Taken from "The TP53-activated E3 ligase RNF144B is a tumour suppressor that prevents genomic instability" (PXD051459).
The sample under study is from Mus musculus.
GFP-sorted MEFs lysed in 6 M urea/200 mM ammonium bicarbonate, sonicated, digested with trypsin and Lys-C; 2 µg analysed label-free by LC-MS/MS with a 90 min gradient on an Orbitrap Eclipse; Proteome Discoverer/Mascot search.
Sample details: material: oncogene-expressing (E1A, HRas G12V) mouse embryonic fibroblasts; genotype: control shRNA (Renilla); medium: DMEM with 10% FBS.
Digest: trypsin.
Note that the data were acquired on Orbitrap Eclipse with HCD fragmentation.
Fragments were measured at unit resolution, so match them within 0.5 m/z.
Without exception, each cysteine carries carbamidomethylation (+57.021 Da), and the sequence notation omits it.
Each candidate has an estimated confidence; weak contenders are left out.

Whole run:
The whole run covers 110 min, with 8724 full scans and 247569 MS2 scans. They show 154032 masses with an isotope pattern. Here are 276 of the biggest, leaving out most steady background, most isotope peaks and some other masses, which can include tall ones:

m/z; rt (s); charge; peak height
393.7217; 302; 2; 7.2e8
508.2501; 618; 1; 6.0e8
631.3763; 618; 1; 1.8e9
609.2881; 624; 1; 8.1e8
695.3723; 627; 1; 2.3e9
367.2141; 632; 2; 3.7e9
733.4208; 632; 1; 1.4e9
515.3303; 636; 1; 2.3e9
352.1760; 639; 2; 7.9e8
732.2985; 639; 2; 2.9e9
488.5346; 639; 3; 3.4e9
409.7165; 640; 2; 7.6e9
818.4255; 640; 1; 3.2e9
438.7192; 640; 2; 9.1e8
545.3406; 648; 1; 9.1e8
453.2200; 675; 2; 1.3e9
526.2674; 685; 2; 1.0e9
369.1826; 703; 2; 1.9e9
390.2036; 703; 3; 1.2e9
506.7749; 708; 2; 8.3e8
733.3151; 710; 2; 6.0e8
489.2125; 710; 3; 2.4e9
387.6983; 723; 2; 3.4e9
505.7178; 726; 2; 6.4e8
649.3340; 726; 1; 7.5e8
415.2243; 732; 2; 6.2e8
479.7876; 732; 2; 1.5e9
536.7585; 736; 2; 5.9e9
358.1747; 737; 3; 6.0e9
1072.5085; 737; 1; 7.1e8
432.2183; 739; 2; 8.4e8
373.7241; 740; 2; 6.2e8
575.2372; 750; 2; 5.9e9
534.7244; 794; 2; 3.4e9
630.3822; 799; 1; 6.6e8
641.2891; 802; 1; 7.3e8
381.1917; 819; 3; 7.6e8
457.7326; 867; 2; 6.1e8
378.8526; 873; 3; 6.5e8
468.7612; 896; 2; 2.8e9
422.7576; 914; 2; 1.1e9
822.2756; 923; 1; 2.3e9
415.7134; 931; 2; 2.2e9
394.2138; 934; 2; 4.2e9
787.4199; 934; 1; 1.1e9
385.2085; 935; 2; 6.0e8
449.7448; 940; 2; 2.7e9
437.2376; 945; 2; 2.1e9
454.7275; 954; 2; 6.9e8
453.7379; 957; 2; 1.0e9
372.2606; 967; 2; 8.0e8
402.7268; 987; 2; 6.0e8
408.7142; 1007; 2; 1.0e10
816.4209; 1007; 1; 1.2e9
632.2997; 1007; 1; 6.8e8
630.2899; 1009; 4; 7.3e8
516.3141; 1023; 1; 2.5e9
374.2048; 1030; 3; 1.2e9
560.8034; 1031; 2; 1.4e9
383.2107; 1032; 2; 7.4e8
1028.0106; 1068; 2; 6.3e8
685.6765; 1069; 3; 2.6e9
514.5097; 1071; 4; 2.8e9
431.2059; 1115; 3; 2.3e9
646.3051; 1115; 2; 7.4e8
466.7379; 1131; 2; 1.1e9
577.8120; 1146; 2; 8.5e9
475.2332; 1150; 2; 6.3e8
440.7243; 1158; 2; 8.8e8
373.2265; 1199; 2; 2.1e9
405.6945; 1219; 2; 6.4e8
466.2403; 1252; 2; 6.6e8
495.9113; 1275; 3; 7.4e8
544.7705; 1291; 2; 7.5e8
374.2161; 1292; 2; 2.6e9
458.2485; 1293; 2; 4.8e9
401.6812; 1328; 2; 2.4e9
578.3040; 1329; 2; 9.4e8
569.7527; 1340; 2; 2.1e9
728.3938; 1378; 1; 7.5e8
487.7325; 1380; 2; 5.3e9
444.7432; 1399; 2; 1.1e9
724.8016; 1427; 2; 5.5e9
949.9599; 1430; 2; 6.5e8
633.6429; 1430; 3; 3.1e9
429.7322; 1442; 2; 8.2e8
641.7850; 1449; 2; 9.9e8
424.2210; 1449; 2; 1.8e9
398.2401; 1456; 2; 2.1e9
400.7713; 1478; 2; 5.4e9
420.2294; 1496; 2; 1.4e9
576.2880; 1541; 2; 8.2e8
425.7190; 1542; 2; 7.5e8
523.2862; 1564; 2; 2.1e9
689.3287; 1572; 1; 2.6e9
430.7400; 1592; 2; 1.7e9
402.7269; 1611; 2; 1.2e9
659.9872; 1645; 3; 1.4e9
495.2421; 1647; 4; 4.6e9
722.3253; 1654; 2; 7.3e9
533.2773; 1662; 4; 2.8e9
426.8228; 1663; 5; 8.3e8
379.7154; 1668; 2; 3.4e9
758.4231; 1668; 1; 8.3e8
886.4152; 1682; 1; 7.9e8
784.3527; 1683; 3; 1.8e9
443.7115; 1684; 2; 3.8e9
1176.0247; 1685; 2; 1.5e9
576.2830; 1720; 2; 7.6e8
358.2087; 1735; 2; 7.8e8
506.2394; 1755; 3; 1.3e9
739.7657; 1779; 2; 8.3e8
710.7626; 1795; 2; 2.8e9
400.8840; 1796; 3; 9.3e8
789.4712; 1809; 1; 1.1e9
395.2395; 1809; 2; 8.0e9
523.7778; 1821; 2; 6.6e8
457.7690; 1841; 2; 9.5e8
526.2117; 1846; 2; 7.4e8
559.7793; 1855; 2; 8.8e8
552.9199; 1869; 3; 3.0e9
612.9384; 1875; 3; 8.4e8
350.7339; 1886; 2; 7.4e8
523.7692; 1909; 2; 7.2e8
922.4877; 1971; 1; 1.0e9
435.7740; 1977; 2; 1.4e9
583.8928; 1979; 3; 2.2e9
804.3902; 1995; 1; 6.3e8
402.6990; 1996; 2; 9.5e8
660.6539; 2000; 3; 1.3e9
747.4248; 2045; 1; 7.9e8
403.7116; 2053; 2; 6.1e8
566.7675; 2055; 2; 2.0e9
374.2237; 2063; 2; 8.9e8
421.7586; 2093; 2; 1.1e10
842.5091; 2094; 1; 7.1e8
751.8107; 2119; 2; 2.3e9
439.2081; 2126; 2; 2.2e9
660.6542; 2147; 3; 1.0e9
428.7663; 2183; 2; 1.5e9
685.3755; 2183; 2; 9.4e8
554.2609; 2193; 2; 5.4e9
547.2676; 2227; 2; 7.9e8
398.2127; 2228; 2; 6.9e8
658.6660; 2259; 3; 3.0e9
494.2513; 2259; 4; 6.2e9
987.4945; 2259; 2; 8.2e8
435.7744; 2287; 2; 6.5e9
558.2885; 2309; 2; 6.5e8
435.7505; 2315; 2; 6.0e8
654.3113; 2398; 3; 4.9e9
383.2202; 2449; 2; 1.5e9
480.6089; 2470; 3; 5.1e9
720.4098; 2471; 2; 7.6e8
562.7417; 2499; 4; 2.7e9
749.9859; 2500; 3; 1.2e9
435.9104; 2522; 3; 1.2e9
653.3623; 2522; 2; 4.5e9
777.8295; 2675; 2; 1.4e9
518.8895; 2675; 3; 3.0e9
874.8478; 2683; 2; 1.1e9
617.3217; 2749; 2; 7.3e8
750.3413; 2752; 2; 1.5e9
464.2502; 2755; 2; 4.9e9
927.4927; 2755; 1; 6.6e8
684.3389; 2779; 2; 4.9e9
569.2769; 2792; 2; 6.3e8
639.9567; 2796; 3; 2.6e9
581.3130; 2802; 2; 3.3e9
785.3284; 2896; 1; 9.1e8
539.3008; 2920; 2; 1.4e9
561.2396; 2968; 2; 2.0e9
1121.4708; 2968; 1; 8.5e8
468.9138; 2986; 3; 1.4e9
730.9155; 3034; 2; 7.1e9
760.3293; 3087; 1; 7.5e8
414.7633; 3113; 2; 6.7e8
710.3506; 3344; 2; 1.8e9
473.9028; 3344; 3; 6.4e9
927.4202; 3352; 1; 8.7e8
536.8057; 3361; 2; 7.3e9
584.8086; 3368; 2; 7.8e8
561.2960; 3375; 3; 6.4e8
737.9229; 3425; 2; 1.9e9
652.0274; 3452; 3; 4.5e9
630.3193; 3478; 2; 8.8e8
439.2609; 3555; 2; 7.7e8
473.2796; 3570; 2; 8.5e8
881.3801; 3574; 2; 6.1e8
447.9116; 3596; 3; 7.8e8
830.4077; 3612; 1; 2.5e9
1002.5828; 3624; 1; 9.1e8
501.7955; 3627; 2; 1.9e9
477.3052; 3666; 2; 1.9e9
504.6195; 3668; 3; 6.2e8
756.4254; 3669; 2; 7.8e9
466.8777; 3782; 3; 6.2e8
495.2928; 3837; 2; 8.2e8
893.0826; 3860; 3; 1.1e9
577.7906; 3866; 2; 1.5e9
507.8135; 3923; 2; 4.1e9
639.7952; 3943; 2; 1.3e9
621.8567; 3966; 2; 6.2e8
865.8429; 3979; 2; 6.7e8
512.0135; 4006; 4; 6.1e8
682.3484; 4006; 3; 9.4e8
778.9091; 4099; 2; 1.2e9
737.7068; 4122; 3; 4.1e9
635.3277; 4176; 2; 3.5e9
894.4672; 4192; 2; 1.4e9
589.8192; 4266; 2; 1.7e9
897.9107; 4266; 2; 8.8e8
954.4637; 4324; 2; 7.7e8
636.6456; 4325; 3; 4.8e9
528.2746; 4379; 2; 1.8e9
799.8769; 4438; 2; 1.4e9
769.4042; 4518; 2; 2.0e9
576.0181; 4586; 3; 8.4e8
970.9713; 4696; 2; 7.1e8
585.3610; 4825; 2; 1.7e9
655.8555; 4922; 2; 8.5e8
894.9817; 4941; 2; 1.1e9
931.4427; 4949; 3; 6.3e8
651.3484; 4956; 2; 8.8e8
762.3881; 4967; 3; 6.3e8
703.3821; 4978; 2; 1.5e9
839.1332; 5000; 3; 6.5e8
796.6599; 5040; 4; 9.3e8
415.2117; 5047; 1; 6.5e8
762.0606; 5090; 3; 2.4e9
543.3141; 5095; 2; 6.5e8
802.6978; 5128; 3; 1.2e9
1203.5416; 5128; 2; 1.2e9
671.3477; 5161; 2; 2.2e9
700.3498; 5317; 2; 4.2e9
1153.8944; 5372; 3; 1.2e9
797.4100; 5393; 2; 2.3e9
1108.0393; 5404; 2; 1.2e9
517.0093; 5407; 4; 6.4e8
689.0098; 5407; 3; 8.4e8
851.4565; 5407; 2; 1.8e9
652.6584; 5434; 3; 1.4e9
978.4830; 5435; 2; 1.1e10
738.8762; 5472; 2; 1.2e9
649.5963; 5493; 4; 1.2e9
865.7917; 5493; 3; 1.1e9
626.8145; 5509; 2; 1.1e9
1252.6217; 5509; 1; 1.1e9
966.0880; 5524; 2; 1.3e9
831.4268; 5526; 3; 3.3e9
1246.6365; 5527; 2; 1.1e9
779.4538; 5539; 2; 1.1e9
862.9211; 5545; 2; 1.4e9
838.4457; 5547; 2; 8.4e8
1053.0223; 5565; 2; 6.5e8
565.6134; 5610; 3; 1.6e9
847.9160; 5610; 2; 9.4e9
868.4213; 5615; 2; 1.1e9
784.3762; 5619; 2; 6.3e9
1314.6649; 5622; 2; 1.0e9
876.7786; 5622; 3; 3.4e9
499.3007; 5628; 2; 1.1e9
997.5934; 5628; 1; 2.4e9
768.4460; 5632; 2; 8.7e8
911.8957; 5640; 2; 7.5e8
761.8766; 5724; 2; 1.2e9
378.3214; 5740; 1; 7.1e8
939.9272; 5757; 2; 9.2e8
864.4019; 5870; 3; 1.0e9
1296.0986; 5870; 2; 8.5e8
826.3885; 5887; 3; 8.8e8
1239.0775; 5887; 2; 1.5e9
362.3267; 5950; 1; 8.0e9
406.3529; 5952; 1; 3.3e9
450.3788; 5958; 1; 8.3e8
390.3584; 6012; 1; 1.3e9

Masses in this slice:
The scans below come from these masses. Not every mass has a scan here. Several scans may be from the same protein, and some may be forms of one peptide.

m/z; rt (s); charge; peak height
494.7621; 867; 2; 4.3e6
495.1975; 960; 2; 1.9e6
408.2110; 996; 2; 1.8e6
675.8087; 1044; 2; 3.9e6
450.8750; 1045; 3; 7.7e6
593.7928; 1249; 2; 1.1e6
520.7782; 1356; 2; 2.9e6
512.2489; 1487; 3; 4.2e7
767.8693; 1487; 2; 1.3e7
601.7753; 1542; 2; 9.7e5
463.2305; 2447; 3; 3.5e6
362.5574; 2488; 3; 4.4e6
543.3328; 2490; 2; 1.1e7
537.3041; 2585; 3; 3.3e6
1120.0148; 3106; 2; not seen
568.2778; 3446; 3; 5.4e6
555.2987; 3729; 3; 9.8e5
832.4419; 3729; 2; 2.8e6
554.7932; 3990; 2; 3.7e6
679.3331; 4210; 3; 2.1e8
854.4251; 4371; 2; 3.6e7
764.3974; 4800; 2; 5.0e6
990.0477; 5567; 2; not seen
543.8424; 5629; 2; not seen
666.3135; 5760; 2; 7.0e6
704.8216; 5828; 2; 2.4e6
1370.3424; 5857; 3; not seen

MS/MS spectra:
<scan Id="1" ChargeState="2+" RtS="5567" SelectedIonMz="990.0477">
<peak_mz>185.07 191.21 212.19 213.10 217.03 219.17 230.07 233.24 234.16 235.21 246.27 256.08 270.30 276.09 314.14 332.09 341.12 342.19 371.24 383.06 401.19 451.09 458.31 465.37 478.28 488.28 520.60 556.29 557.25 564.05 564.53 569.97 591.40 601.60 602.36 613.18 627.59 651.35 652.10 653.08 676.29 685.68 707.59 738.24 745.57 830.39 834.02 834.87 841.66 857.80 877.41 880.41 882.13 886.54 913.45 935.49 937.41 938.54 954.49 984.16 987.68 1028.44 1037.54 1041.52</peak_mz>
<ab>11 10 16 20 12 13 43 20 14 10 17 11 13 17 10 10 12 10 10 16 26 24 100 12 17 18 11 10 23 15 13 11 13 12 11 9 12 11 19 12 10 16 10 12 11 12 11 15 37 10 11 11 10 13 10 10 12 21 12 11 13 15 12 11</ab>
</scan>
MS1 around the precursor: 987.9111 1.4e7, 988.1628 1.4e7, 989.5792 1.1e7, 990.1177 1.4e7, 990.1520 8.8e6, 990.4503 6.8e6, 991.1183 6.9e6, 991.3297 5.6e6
Match: AFYSIVGLSSLGVQVPDVK 99%
From: Dolichyl-diphosphooligosaccharide--protein glycosyltransferase subunit 2 (Rpn2, Q9DBG6)
Matched peaks: 191.21: a2; 219.17: b2; 246.27: y2; 458.31: y4; 557.25: y5; 841.66: y8; 938.54: b9; 954.49: y9 or y18++; 1041.52: y10

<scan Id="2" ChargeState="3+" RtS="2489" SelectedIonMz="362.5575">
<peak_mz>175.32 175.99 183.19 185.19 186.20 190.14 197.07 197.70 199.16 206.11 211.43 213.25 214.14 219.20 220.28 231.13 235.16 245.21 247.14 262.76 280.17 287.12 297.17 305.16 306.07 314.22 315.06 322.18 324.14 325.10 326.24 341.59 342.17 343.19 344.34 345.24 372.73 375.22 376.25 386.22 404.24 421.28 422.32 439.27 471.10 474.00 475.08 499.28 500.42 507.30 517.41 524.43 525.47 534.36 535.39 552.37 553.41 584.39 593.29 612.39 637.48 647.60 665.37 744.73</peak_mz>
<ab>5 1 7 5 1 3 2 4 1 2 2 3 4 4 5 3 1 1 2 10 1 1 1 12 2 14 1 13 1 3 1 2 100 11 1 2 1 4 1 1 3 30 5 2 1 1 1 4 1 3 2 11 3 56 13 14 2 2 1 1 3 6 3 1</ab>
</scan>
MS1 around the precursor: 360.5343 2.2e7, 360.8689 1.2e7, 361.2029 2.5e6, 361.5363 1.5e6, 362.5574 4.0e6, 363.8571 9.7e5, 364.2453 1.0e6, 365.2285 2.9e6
Match: RGQPLLVFR 99%
From: D-3-phosphoglycerate dehydrogenase (Phgdh, Q61753)
Matched peaks: 197.07: b2-NH3; 214.14: b2; 220.28: b4++; 305.16: y2-NH3; 314.22: a3; 322.18: y2; 342.17: b3; 404.24: y3-NH3; 421.28: y3; 422.32: y3 iso1; 439.27: b4; 534.36: y4; 535.39: y4 iso1; 552.37: b5; 553.41: b5 iso1; 665.37: b6

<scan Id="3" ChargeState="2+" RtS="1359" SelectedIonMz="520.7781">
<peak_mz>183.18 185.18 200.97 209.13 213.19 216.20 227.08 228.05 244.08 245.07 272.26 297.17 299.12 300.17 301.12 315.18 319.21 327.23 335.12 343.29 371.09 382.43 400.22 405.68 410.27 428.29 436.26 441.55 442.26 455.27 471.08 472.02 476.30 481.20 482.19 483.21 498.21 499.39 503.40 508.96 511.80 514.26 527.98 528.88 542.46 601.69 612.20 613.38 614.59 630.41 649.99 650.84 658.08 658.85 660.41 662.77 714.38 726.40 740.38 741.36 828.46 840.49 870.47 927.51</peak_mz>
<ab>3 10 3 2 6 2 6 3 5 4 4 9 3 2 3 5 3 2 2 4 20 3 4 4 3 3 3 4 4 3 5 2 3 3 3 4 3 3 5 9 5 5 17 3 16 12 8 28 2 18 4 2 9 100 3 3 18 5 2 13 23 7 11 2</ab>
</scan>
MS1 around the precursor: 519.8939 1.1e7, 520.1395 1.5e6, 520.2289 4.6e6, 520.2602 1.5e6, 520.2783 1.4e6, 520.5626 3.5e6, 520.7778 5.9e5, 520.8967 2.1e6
Match: EANLAAQAPR 99%
From: Necdin (Ndn, P25233)
Matched peaks: 183.18: b2-H2O; 272.26: y2; 297.17: b3-H2O; 315.18: b3; 343.29: y3; 400.22: a4; 410.27: b4-H2O; 428.29: b4; 481.20: b5-H2O; 499.39: b5; 542.46: y5; 613.38: y6; 726.40: y7; 741.36: a8; 840.49: y8

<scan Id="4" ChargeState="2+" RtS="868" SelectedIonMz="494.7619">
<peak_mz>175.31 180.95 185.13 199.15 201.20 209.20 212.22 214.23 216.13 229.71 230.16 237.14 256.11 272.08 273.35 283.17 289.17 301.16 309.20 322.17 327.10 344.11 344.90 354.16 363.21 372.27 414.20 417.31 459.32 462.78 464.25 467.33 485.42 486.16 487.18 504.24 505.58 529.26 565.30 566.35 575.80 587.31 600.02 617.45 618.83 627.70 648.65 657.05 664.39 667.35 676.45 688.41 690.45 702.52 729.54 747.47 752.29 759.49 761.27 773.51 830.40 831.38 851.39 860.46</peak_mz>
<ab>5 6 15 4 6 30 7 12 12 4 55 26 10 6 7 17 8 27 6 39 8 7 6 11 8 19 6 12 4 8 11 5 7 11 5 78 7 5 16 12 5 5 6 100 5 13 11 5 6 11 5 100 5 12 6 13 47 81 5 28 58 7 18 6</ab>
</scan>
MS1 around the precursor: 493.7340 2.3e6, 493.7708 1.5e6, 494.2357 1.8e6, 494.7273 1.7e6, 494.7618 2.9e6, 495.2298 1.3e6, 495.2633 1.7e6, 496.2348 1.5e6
Match: SAAAALSQNR 99%
From: Dolichyl-diphosphooligosaccharide--protein glycosyltransferase subunit 2 (Rpn2, Q9DBG6)
Matched peaks: 212.22: b3-H2O; 230.16: b3; 272.08: y2-NH3; 283.17: b4-H2O; 289.17: y2; 301.16: b4; 309.20: y5++; 354.16: b5-H2O; 372.27: b5; 417.31: y3; 467.33: b6-H2O; 485.42: b6; 504.24: y4; 617.45: y5; 688.41: y6; 759.49: y7; 830.40: y8; 831.38: y8 iso1

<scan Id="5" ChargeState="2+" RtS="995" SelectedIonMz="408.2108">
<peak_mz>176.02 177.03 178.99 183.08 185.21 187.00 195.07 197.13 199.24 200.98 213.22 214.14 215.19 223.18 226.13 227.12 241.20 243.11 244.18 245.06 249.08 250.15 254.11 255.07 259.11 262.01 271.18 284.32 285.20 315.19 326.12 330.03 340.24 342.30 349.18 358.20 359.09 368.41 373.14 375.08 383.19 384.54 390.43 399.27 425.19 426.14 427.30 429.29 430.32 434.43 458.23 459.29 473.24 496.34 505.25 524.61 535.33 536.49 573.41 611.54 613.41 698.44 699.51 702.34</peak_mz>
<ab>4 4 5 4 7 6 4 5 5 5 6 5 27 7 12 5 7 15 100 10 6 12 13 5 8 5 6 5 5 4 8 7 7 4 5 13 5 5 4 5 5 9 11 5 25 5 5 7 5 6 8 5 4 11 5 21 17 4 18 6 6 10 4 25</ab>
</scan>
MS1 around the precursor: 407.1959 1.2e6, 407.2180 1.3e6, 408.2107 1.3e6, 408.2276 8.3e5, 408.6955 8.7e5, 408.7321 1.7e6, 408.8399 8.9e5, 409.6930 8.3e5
Match: IEDVDPK 98%
From: Necdin (Ndn, P25233)
Matched peaks: 215.19: a2; 226.13: y2-H2O; 243.11: b2; 244.18: y2; 340.24: b3-H2O; 358.20: b3; 458.23: y4; 573.41: y5; 702.34: y6

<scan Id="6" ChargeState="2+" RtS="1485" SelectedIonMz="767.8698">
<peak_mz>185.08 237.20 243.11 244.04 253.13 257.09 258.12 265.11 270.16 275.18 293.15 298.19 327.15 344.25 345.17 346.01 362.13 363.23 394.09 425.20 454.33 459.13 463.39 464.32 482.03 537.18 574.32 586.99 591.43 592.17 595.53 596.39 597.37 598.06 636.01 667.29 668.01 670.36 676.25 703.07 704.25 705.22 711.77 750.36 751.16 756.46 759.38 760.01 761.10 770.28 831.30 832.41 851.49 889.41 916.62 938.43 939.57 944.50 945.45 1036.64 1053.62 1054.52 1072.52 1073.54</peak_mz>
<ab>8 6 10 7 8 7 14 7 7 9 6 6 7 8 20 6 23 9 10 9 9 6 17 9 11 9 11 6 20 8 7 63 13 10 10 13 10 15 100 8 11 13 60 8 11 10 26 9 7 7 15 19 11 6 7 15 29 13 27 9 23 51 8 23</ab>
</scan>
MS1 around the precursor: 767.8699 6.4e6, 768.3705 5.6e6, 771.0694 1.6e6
Match: IACHDSFIQTSQK 99%
From: Protein S100-A11 (S100a11, P50543)
Matched peaks: 185.08: b2; 257.09: y2-H2O; 258.12: y2-NH3; 275.18: y2; 327.15: b3-H2O; 345.17: b3; 362.13: y3; 454.33: a4; 463.39: y4; 482.03: b4; 574.32: y5-NH3; 586.99: y10-H2O++; 591.43: y5; 676.25: y11++; 704.25: y6; 711.77: y12++; 831.30: b7; 851.49: y7; 938.43: y8; 944.50: b8; 1053.62: y9; 1054.52: b9-H2O; 1072.52: b9

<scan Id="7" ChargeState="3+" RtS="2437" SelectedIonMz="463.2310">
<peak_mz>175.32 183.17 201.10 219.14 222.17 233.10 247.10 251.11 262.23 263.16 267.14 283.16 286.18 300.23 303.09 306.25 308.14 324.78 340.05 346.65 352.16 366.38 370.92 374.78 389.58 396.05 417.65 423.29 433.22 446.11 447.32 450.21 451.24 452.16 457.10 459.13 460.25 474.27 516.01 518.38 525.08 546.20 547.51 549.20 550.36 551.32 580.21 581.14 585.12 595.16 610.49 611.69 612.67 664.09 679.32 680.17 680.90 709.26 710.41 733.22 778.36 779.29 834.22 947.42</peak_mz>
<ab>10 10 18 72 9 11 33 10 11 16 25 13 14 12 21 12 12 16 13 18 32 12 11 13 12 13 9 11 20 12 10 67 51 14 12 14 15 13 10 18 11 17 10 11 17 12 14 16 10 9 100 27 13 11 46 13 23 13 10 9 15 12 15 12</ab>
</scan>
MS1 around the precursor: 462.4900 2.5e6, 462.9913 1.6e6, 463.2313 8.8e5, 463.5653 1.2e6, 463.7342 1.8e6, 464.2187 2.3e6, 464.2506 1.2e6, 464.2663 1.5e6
Match: VDHVVEVCFQR 99%
From: Cullin-4A (Cul4a, Q3TCH7)
Matched peaks: 286.18: y2-NH3; 303.09: y2; 352.16: b3; 433.22: b4-H2O or y3-NH3; 450.21: y3; 550.36: b5; 679.32: b6; 680.17: b6 iso1; 709.26: y5; 778.36: b7

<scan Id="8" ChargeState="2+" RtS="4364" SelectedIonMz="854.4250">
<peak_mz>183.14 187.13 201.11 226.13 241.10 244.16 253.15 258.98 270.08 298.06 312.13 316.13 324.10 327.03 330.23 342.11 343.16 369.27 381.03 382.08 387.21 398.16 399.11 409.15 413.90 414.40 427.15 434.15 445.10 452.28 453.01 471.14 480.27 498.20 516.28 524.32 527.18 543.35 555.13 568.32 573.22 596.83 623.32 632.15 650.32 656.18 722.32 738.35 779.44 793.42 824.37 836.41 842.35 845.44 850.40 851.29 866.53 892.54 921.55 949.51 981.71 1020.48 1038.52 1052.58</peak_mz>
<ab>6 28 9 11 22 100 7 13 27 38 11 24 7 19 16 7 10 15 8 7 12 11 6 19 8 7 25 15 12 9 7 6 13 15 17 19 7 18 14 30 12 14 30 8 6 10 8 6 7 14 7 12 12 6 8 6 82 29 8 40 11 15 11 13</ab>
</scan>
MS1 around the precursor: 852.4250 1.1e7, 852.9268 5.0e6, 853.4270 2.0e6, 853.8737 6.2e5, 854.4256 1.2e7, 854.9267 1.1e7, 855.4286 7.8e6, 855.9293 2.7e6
Match: EGEEAGPGDPLLEAVPK 99%
From: Hsp90 co-chaperone Cdc37 (Cdc37, Q61081)
Matched peaks: 187.13: b2; 226.13: y2-H2O; 244.16: y2; 298.06: b3-H2O; 316.13: b3; 343.16: y3; 414.40: y4; 427.15: b4-H2O; 445.10: b4; 498.20: b5-H2O; 516.28: b5; 543.35: y5; 555.13: b6-H2O; 568.32: y11++; 573.22: b6; 596.83: y12++; 824.37: b9-H2O; 842.35: b9; 845.44: prec-H2O++; 866.53: y8; 981.71: y9; 1038.52: y10; 1052.58: b11

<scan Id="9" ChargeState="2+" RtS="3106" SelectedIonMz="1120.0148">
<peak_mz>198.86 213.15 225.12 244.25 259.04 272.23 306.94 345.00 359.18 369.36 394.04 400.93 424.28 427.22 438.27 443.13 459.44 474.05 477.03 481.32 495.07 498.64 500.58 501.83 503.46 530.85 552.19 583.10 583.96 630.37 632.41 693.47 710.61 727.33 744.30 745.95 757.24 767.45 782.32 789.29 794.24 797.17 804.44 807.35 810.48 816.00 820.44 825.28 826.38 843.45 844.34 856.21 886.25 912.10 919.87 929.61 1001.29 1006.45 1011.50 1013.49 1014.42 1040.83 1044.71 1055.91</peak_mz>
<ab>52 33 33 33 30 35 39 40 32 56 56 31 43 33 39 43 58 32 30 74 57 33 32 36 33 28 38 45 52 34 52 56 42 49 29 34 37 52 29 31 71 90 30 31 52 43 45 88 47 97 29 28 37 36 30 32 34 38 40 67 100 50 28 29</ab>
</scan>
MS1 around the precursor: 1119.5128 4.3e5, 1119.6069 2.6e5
Match: EGADTGVNVVSPVTDSSAASSCK at M+1 99%
From: Unconventional prefoldin RPB5 interactor (Uri1, Q3TLD5)
Matched peaks: 394.04: y3; 474.05: b5; 481.32: y4; 552.19: y5; 630.37: b7; 744.30: b8; 843.45: b9; 844.34: b9 iso1; 1013.49: y10

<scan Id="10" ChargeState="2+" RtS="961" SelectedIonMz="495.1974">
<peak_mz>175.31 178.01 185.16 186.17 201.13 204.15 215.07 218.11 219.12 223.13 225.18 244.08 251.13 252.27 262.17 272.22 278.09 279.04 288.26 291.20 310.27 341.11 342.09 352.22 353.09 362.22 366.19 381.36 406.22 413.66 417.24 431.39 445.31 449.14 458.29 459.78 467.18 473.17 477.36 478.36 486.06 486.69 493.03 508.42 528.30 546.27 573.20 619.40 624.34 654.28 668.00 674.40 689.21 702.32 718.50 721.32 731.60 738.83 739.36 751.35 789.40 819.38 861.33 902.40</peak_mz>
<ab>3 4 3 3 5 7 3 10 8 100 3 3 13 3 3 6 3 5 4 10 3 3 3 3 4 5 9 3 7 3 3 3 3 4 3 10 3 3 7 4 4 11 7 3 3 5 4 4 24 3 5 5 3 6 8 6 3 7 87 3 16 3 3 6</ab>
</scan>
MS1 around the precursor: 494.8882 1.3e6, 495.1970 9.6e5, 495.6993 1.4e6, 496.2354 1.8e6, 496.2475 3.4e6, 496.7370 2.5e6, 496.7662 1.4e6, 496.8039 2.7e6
Match: SYDMSDSGK 99%
From: ATP-dependent 6-phosphofructokinase, platelet type (Pfkp, Q9WUA3)
Matched peaks: 186.17: y2-H2O; 204.15: y2; 223.13: a2; 251.13: b2; 291.20: y3; 366.19: b3; 406.22: y4; 624.34: y6; 721.32: y7-H2O; 739.36: y7; 902.40: y8

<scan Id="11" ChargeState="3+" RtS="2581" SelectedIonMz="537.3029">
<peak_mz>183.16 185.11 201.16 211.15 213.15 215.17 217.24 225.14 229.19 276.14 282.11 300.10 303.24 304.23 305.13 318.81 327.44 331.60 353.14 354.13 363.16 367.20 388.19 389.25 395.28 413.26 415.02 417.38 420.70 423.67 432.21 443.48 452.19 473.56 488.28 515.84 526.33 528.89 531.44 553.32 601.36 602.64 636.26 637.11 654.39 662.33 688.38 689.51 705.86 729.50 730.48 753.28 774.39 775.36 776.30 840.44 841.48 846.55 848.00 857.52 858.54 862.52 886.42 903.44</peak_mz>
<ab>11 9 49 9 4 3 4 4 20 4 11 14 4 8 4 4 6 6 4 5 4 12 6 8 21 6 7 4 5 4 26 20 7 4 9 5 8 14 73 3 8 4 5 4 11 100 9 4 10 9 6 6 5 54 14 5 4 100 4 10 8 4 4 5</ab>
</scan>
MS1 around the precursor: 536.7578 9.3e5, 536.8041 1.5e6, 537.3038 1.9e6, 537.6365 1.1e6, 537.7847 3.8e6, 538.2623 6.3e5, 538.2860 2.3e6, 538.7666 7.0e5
Match: SISHQTVQQLVLEK 99%
From: Isoform 3 of Transforming acidic coiled-coil-containing protein 2 (Tacc2, Q9JJG0-3) (or a close relative)
Matched peaks: 183.16: b2-H2O; 201.16: b2; 213.15: b4++; 276.14: y2; 389.25: y3; 432.21: b8-H2O++; 488.28: y4; 531.44: prec-H2O+++; 553.32: b5; 601.36: y5; 654.39: b6; 662.33: y11++; 705.86: y12++; 729.50: y6; 857.52: y7

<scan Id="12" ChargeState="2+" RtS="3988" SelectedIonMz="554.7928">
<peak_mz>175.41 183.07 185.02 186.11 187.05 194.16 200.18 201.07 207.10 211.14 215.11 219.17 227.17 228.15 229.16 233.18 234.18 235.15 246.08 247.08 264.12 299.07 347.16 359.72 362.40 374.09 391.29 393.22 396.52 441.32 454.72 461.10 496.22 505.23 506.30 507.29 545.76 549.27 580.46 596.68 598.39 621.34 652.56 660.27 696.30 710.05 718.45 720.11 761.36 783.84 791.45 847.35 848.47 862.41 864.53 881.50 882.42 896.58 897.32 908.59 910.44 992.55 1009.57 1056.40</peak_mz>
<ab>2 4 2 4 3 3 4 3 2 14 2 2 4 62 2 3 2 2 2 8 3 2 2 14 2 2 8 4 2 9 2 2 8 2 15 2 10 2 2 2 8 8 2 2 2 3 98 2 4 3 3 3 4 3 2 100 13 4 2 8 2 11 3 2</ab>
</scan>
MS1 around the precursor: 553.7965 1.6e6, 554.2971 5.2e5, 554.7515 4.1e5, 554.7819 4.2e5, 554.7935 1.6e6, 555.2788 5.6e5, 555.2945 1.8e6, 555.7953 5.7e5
Match: VQYPDLFAR 99%
From: Homeodomain protein EPX (Esx1, Q9Z2U3)
Matched peaks: 200.18: a2; 211.14: b2-NH3; 228.15: b2; 359.72: y6++; 374.09: b3-NH3; 391.29: b3; 393.22: y3; 441.32: y7++; 496.22: y8-H2O++; 506.30: y4; 507.29: y4 iso1; 545.76: prec-H2O++; 621.34: y5; 718.45: y6; 864.53: y7-NH3; 881.50: y7; 882.42: y7 iso1; 992.55: y8-NH3; 1009.57: y8

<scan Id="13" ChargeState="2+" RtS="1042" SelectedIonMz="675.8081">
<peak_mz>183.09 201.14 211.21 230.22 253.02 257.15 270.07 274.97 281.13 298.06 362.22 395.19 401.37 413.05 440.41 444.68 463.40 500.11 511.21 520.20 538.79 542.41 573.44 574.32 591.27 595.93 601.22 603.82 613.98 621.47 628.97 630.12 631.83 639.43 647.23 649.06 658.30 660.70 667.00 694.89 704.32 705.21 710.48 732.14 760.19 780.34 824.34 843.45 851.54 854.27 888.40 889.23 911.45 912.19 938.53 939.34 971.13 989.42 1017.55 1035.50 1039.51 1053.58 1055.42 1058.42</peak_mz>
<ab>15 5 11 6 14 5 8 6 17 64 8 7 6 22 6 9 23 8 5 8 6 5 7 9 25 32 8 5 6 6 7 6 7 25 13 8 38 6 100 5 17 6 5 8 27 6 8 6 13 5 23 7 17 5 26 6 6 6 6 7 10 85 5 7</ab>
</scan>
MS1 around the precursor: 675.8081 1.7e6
Against scan 6, the neutral mass is about 184.12 Da lighter. Recurring here: scan 6's y2, y3, y4, y5, y6, y7, y8 and y9. Moved by the same mass: that scan's b4 to 298.06 (b2 here), b7 to 647.23 (b5 here), b8 to 760.19 (b6 here), b9 to 888.40 (b7 here).
Match: CHDSFIQTSQK 99%
From: Protein S100-A11 (S100a11, P50543)
Matched peaks: 257.15: y2-H2O; 270.07: a2; 274.97: y2; 298.06: b2; 362.22: y3; 395.19: b3-H2O; 413.05: b3; 444.68: b7++; 463.40: y4; 500.11: b4; 574.32: y5-NH3; 591.27: y5; 595.93: y10++; 647.23: b5; 667.00: prec-H2O++; 704.32: y6; 705.21: y6 iso1; 760.19: b6; 851.54: y7; 888.40: b7; 889.23: b7 iso1; 938.53: y8; 939.34: y8 iso1; 989.42: b8; 1035.50: y9-H2O; 1053.58: y9; 1058.42: b9-H2O

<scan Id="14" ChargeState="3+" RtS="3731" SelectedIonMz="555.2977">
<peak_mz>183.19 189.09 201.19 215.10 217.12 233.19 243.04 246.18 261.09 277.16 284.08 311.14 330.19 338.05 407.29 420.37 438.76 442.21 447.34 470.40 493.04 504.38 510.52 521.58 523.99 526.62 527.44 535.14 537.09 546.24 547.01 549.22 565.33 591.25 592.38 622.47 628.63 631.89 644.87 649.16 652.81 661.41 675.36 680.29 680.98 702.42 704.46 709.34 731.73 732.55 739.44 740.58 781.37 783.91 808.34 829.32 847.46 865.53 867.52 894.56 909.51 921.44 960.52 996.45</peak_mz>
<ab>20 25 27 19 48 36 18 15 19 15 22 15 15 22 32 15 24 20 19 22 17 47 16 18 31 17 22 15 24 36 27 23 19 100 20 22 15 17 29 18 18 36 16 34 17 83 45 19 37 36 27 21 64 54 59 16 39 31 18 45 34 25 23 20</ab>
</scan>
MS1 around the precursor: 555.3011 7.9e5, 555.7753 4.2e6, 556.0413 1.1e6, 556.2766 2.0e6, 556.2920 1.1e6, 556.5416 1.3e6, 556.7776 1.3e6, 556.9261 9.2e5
Match: LGLQYSQGLISGSNAR 90%
From: Translation initiation factor eIF2B subunit delta (Eif2b4, Q61749)
Matched peaks: 246.18: y2; 284.08: b3; 447.34: y4; 504.38: y5; 591.25: y6; 592.38: y6 iso1; 652.81: b13++; 704.46: y7; 847.46: b8; 960.52: b9

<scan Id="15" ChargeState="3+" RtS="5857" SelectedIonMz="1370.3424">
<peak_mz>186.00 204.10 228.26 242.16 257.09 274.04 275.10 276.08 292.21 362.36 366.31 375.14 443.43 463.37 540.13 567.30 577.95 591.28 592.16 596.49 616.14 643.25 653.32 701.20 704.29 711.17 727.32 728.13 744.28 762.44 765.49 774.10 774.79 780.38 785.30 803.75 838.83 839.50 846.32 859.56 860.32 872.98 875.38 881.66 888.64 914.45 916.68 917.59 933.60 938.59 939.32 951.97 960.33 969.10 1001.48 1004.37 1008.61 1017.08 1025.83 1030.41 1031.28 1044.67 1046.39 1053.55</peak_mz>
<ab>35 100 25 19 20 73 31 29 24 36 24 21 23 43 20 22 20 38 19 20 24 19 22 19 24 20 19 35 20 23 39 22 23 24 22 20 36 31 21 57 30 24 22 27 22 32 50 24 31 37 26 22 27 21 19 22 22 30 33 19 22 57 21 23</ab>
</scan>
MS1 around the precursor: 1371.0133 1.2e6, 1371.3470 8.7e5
Against scan 6, this peptide measures about 2574.28 Da heavier. Shared peaks include that scan's y3, y4, y5, y8 and y9.
Match: KLDLNCDGQLDFQEFLNLIGGLAIACHDSFIQTSQK 99%
From: Protein S100-A11 (S100a11, P50543)
Matched peaks: 242.16: b2; 362.36: y3; 463.37: y4; 591.28: y5; 592.16: y5 iso1; 774.79: b13++; 803.75: y14++; 859.56: b7; 888.64: y16++ or a8; 916.68: b8; 917.59: b8 iso1; 938.59: y8; 969.10: b16++; 1030.41: y19++; 1044.67: b9; 1053.55: y9

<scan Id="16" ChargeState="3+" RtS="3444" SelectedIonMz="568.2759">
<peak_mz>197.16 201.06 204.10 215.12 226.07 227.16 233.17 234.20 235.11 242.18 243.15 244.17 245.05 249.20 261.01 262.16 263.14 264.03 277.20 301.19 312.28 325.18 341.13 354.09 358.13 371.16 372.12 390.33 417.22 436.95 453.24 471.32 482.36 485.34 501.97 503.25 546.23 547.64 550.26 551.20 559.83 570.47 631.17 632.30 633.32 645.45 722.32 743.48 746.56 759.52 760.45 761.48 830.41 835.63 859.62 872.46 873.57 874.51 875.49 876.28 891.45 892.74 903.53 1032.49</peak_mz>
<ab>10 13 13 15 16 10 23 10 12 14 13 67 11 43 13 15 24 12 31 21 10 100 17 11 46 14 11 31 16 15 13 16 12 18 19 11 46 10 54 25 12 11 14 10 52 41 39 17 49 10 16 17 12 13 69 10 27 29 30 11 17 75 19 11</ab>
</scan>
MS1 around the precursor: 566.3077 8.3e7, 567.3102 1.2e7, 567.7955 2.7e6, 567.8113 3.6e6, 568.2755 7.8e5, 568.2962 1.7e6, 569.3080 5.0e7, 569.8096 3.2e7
Match: ELEVAESDGQVELER 90%
From: Hsp90 co-chaperone Cdc37 (Cdc37, Q61081)
Matched peaks: 215.12: a2; 417.22: y3; 453.24: b4-H2O; 471.32: b4; 546.23: y4; 570.47: b11-H2O++; 645.45: y5; 830.41: y7; 873.57: b8; 1032.49: y9

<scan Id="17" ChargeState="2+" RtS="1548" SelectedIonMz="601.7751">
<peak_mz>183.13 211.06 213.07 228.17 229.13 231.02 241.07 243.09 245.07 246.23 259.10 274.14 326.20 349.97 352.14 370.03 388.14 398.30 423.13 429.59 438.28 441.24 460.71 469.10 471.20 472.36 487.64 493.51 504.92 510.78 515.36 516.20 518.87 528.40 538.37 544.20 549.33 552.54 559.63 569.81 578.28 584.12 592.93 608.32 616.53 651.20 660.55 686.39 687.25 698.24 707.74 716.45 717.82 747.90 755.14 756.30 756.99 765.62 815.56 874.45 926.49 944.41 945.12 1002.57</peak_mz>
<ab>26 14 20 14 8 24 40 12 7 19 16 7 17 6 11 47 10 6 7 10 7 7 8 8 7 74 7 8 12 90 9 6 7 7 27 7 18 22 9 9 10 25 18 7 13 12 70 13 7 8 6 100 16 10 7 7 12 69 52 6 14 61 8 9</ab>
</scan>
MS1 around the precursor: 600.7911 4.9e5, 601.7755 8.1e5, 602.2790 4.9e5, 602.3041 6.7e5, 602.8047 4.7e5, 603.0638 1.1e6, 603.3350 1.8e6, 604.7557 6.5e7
Match: EEEVDEPEVK 99%
From: Box C/D snoRNA protein 1 (Znhit6, Q3UFB2)
Matched peaks: 228.17: y2-H2O; 241.07: b2-H2O; 246.23: y2; 259.10: b2; 388.14: b3; 469.10: b4-H2O; 472.36: y4; 528.40: y9-H2O++; 592.93: prec-H2O++; 716.45: y6; 815.56: y7; 926.49: y8-H2O; 944.41: y8

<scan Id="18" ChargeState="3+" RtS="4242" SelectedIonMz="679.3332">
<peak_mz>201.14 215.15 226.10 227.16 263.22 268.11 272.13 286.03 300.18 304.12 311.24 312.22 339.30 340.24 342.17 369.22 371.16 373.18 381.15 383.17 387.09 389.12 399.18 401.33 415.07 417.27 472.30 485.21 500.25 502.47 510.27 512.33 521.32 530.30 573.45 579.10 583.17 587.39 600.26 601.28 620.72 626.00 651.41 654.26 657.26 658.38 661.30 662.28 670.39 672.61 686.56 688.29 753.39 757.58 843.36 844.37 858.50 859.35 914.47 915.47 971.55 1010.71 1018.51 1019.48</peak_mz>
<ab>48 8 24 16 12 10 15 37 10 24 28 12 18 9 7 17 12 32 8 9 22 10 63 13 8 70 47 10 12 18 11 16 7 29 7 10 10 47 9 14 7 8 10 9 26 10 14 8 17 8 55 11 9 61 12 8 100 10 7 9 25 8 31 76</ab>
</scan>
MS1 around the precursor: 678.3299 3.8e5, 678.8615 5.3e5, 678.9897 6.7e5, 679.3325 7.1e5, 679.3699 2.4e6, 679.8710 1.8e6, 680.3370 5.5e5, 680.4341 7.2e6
Match: no peptide assigned

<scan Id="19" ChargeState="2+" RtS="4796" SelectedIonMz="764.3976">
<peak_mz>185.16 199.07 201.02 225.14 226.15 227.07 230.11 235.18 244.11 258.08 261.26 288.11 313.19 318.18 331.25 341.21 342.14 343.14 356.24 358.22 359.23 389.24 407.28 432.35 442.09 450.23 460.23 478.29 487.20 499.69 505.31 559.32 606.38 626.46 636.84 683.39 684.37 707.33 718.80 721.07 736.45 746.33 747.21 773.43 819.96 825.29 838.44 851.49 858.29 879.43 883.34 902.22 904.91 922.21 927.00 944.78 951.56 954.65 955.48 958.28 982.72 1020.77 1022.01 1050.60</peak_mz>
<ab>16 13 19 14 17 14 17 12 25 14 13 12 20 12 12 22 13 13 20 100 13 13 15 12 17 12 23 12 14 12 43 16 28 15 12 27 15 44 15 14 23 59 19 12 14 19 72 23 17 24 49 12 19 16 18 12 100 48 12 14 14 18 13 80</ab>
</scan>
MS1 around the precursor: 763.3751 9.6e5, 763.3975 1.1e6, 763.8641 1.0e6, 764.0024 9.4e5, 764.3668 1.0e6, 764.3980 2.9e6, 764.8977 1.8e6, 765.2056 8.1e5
Match: AATSFVLMTTFPNK 99%
From: NSFL1 cofactor p47 (Nsfl1c, Q9CZ44)
Matched peaks: 226.15: b3-H2O; 244.11: b3; 261.26: y2; 313.19: b4-H2O; 331.25: b4; 341.21: y3-NH3; 358.22: y3; 359.23: y3 iso1; 450.23: a5; 460.23: b5-H2O; 478.29: b5; 505.31: y4; 559.32: b6-H2O; 606.38: y5; 707.33: y6; 838.44: y7; 951.56: y8; 1050.60: y9

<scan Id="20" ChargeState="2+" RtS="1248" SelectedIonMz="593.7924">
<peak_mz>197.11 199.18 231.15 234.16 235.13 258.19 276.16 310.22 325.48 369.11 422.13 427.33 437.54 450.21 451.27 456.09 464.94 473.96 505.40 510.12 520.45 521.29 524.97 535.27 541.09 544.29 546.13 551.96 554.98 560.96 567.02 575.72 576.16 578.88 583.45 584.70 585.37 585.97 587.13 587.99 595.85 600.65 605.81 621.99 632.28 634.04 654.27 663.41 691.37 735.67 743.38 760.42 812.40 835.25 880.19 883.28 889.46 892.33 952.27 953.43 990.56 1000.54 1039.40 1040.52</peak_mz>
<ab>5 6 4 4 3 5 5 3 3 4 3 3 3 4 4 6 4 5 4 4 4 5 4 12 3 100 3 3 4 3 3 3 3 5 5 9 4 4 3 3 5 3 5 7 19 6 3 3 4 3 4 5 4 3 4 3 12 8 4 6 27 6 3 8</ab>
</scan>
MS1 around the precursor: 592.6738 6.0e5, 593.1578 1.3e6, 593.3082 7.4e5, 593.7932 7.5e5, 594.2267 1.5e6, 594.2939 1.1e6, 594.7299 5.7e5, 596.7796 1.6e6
Match: VPTEQPCVEK 99%
From: DNA replication factor Cdt1 (Cdt1, Q8R4E9)
Matched peaks: 197.11: b2; 258.19: y2-H2O; 276.16: y2; 427.33: b4; 535.27: y4; 544.29: y9++; 584.70: prec-H2O++; 632.28: y5; 743.38: y6-NH3; 760.42: y6; 812.40: b7; 889.46: y7; 990.56: y8; 1040.52: b9

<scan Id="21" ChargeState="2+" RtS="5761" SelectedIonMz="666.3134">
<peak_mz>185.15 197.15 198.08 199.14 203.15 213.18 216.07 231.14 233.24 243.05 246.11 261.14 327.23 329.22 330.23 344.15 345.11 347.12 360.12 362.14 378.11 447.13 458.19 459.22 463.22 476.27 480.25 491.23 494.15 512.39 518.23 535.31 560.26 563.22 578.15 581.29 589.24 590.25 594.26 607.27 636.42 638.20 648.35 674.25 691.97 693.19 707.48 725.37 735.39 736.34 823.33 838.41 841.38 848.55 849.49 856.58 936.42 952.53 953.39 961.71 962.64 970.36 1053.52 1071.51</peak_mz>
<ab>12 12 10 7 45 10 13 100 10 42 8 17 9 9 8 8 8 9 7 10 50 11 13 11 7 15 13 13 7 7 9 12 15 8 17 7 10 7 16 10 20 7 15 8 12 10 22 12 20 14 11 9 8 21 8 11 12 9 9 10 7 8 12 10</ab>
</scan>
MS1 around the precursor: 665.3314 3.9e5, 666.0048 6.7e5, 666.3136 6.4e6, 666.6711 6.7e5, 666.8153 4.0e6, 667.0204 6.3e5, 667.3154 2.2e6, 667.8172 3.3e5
Match: TEFLSFMNTEL 99%
From: Protein S100-A11 (S100a11, P50543)
Matched peaks: 203.15: a2; 231.14: b2; 243.05: y2-H2O; 261.14: y2; 344.15: y3-H2O; 345.11: y3-NH3; 360.12: b3-H2O; 362.14: y3; 378.11: b3; 458.19: y4-H2O; 463.22: a4; 476.27: y4; 491.23: b4; 560.26: b5-H2O; 578.15: b5; 589.24: y5-H2O; 607.27: y5; 725.37: b6; 823.33: y7-H2O; 838.41: b7-H2O; 841.38: y7; 936.42: y8-H2O; 970.36: b8; 1053.52: b9-H2O; 1071.51: b9

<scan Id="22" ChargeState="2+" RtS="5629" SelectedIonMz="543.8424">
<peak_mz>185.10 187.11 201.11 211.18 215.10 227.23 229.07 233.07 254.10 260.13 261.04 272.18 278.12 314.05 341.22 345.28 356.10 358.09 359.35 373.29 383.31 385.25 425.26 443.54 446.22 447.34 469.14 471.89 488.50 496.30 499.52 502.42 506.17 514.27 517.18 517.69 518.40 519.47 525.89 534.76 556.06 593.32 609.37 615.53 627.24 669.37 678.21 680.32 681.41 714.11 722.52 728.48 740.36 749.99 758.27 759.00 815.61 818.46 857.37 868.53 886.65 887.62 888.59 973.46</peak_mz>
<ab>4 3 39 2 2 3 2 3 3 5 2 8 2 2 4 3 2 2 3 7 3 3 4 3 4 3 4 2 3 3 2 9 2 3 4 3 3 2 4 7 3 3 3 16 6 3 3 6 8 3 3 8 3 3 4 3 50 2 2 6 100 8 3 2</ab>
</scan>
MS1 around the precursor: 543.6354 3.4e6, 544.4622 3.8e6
Match: SLASLLELLK 99%
From: N-alpha-acetyltransferase 25, NatB auxiliary subunit (Naa25, Q8BWZ3)
Matched peaks: 201.11: b2; 254.10: b3-H2O; 260.13: y2; 272.18: b3; 341.22: b4-H2O; 359.35: b4; 373.29: y3; 502.42: y4; 615.53: y5; 728.48: y6; 815.61: y7; 868.53: y8-H2O; 886.65: y8; 887.62: y8 iso1

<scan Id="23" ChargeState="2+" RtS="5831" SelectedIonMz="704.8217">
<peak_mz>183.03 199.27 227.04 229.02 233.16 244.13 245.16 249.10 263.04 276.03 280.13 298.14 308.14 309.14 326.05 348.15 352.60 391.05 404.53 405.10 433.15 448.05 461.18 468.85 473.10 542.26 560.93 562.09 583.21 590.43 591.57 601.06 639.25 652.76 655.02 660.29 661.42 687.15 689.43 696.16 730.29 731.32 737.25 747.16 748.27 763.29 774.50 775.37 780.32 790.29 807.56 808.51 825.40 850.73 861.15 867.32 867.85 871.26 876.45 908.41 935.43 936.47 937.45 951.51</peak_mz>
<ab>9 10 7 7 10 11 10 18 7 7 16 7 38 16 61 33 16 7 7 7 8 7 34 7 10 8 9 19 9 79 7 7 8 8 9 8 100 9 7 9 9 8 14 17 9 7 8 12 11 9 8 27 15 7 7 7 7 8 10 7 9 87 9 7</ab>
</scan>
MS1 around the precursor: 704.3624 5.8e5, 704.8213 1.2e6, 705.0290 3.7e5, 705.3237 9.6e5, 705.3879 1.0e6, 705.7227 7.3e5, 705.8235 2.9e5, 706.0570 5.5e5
Match: [Gln->pyro-Glu]-QHVLEAFQFCF 99%
From: D-3-phosphoglycerate dehydrogenase (Phgdh, Q61753)
Matched peaks: 249.10: b2; 308.14: y2-H2O; 326.05: y2; 348.15: b3; 433.15: a4; 461.18: b4; 473.10: y3; 583.21: y4-H2O; 590.43: b5; 591.57: b5 iso1; 601.06: y4; 661.42: b6; 790.29: b7-H2O; 808.51: b7; 908.41: a8; 936.47: b8; 937.45: b8 iso1

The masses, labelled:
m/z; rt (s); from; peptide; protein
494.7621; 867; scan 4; SAAAALSQNR; Rpn2
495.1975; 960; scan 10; SYDMSDSGK; Pfkp
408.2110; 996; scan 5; IEDVDPK; Ndn
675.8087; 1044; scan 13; CHDSFIQTSQK; S100a11
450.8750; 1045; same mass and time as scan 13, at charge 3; CHDSFIQTSQK; S100a11
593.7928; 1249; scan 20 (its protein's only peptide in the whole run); VPTEQPCVEK; Cdt1 (rests on one peptide)
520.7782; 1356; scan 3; EANLAAQAPR; Ndn
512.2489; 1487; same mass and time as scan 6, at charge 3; IACHDSFIQTSQK; S100a11
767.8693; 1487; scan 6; IACHDSFIQTSQK; S100a11
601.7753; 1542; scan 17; EEEVDEPEVK; Znhit6
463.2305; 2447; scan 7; VDHVVEVCFQR; Cul4a
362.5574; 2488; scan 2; RGQPLLVFR; Phgdh
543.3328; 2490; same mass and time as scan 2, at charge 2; RGQPLLVFR; Phgdh
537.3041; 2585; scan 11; SISHQTVQQLVLEK; Tacc2 (or a close relative)
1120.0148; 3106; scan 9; EGADTGVNVVSPVTDSSAASSCK at M+1; Uri1
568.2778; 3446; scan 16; ELEVAESDGQVELER; Cdc37
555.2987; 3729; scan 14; LGLQYSQGLISGSNAR; Eif2b4
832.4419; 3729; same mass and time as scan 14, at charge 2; LGLQYSQGLISGSNAR; Eif2b4
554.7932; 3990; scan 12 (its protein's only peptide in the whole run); VQYPDLFAR; Esx1 (rests on one peptide)
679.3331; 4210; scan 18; no label; -
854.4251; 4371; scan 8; EGEEAGPGDPLLEAVPK; Cdc37
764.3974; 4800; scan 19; AATSFVLMTTFPNK; Nsfl1c
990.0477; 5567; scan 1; AFYSIVGLSSLGVQVPDVK; Rpn2
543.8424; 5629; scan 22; SLASLLELLK; Naa25
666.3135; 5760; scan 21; TEFLSFMNTEL; S100a11
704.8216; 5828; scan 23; [Gln->pyro-Glu]-QHVLEAFQFCF; Phgdh
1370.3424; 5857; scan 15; KLDLNCDGQLDFQEFLNLIGGLAIACHDSFIQTSQK; S100a11

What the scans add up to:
- Scans 1 and 4: 2 peptides of Dolichyl-diphosphooligosaccharide--protein glycosyltransferase subunit 2 (Rpn2, Q9DBG6). These scans cover residues 51-69 and 257-266 of its 631 residues.
- Scans 2 and 23: 2 peptides of D-3-phosphoglycerate dehydrogenase (Phgdh, Q61753). These scans cover residues 461-469 and 523-533 of its 533 residues.
- Scans 3 and 5: 2 peptides of Necdin (Ndn, P25233). These scans cover residues 66-72 and 310-319 of its 325 residues.
- Scans 6, 13, 15 and 21: 4 peptides of Protein S100-A11 (S100a11, P50543). These scans cover residues 32-42 and 61-96 of its 98 residues.
- Scans 8 and 16: 2 peptides of Hsp90 co-chaperone Cdc37 (Cdc37, Q61081). These scans cover residues 70-84 and 354-370 of its 379 residues.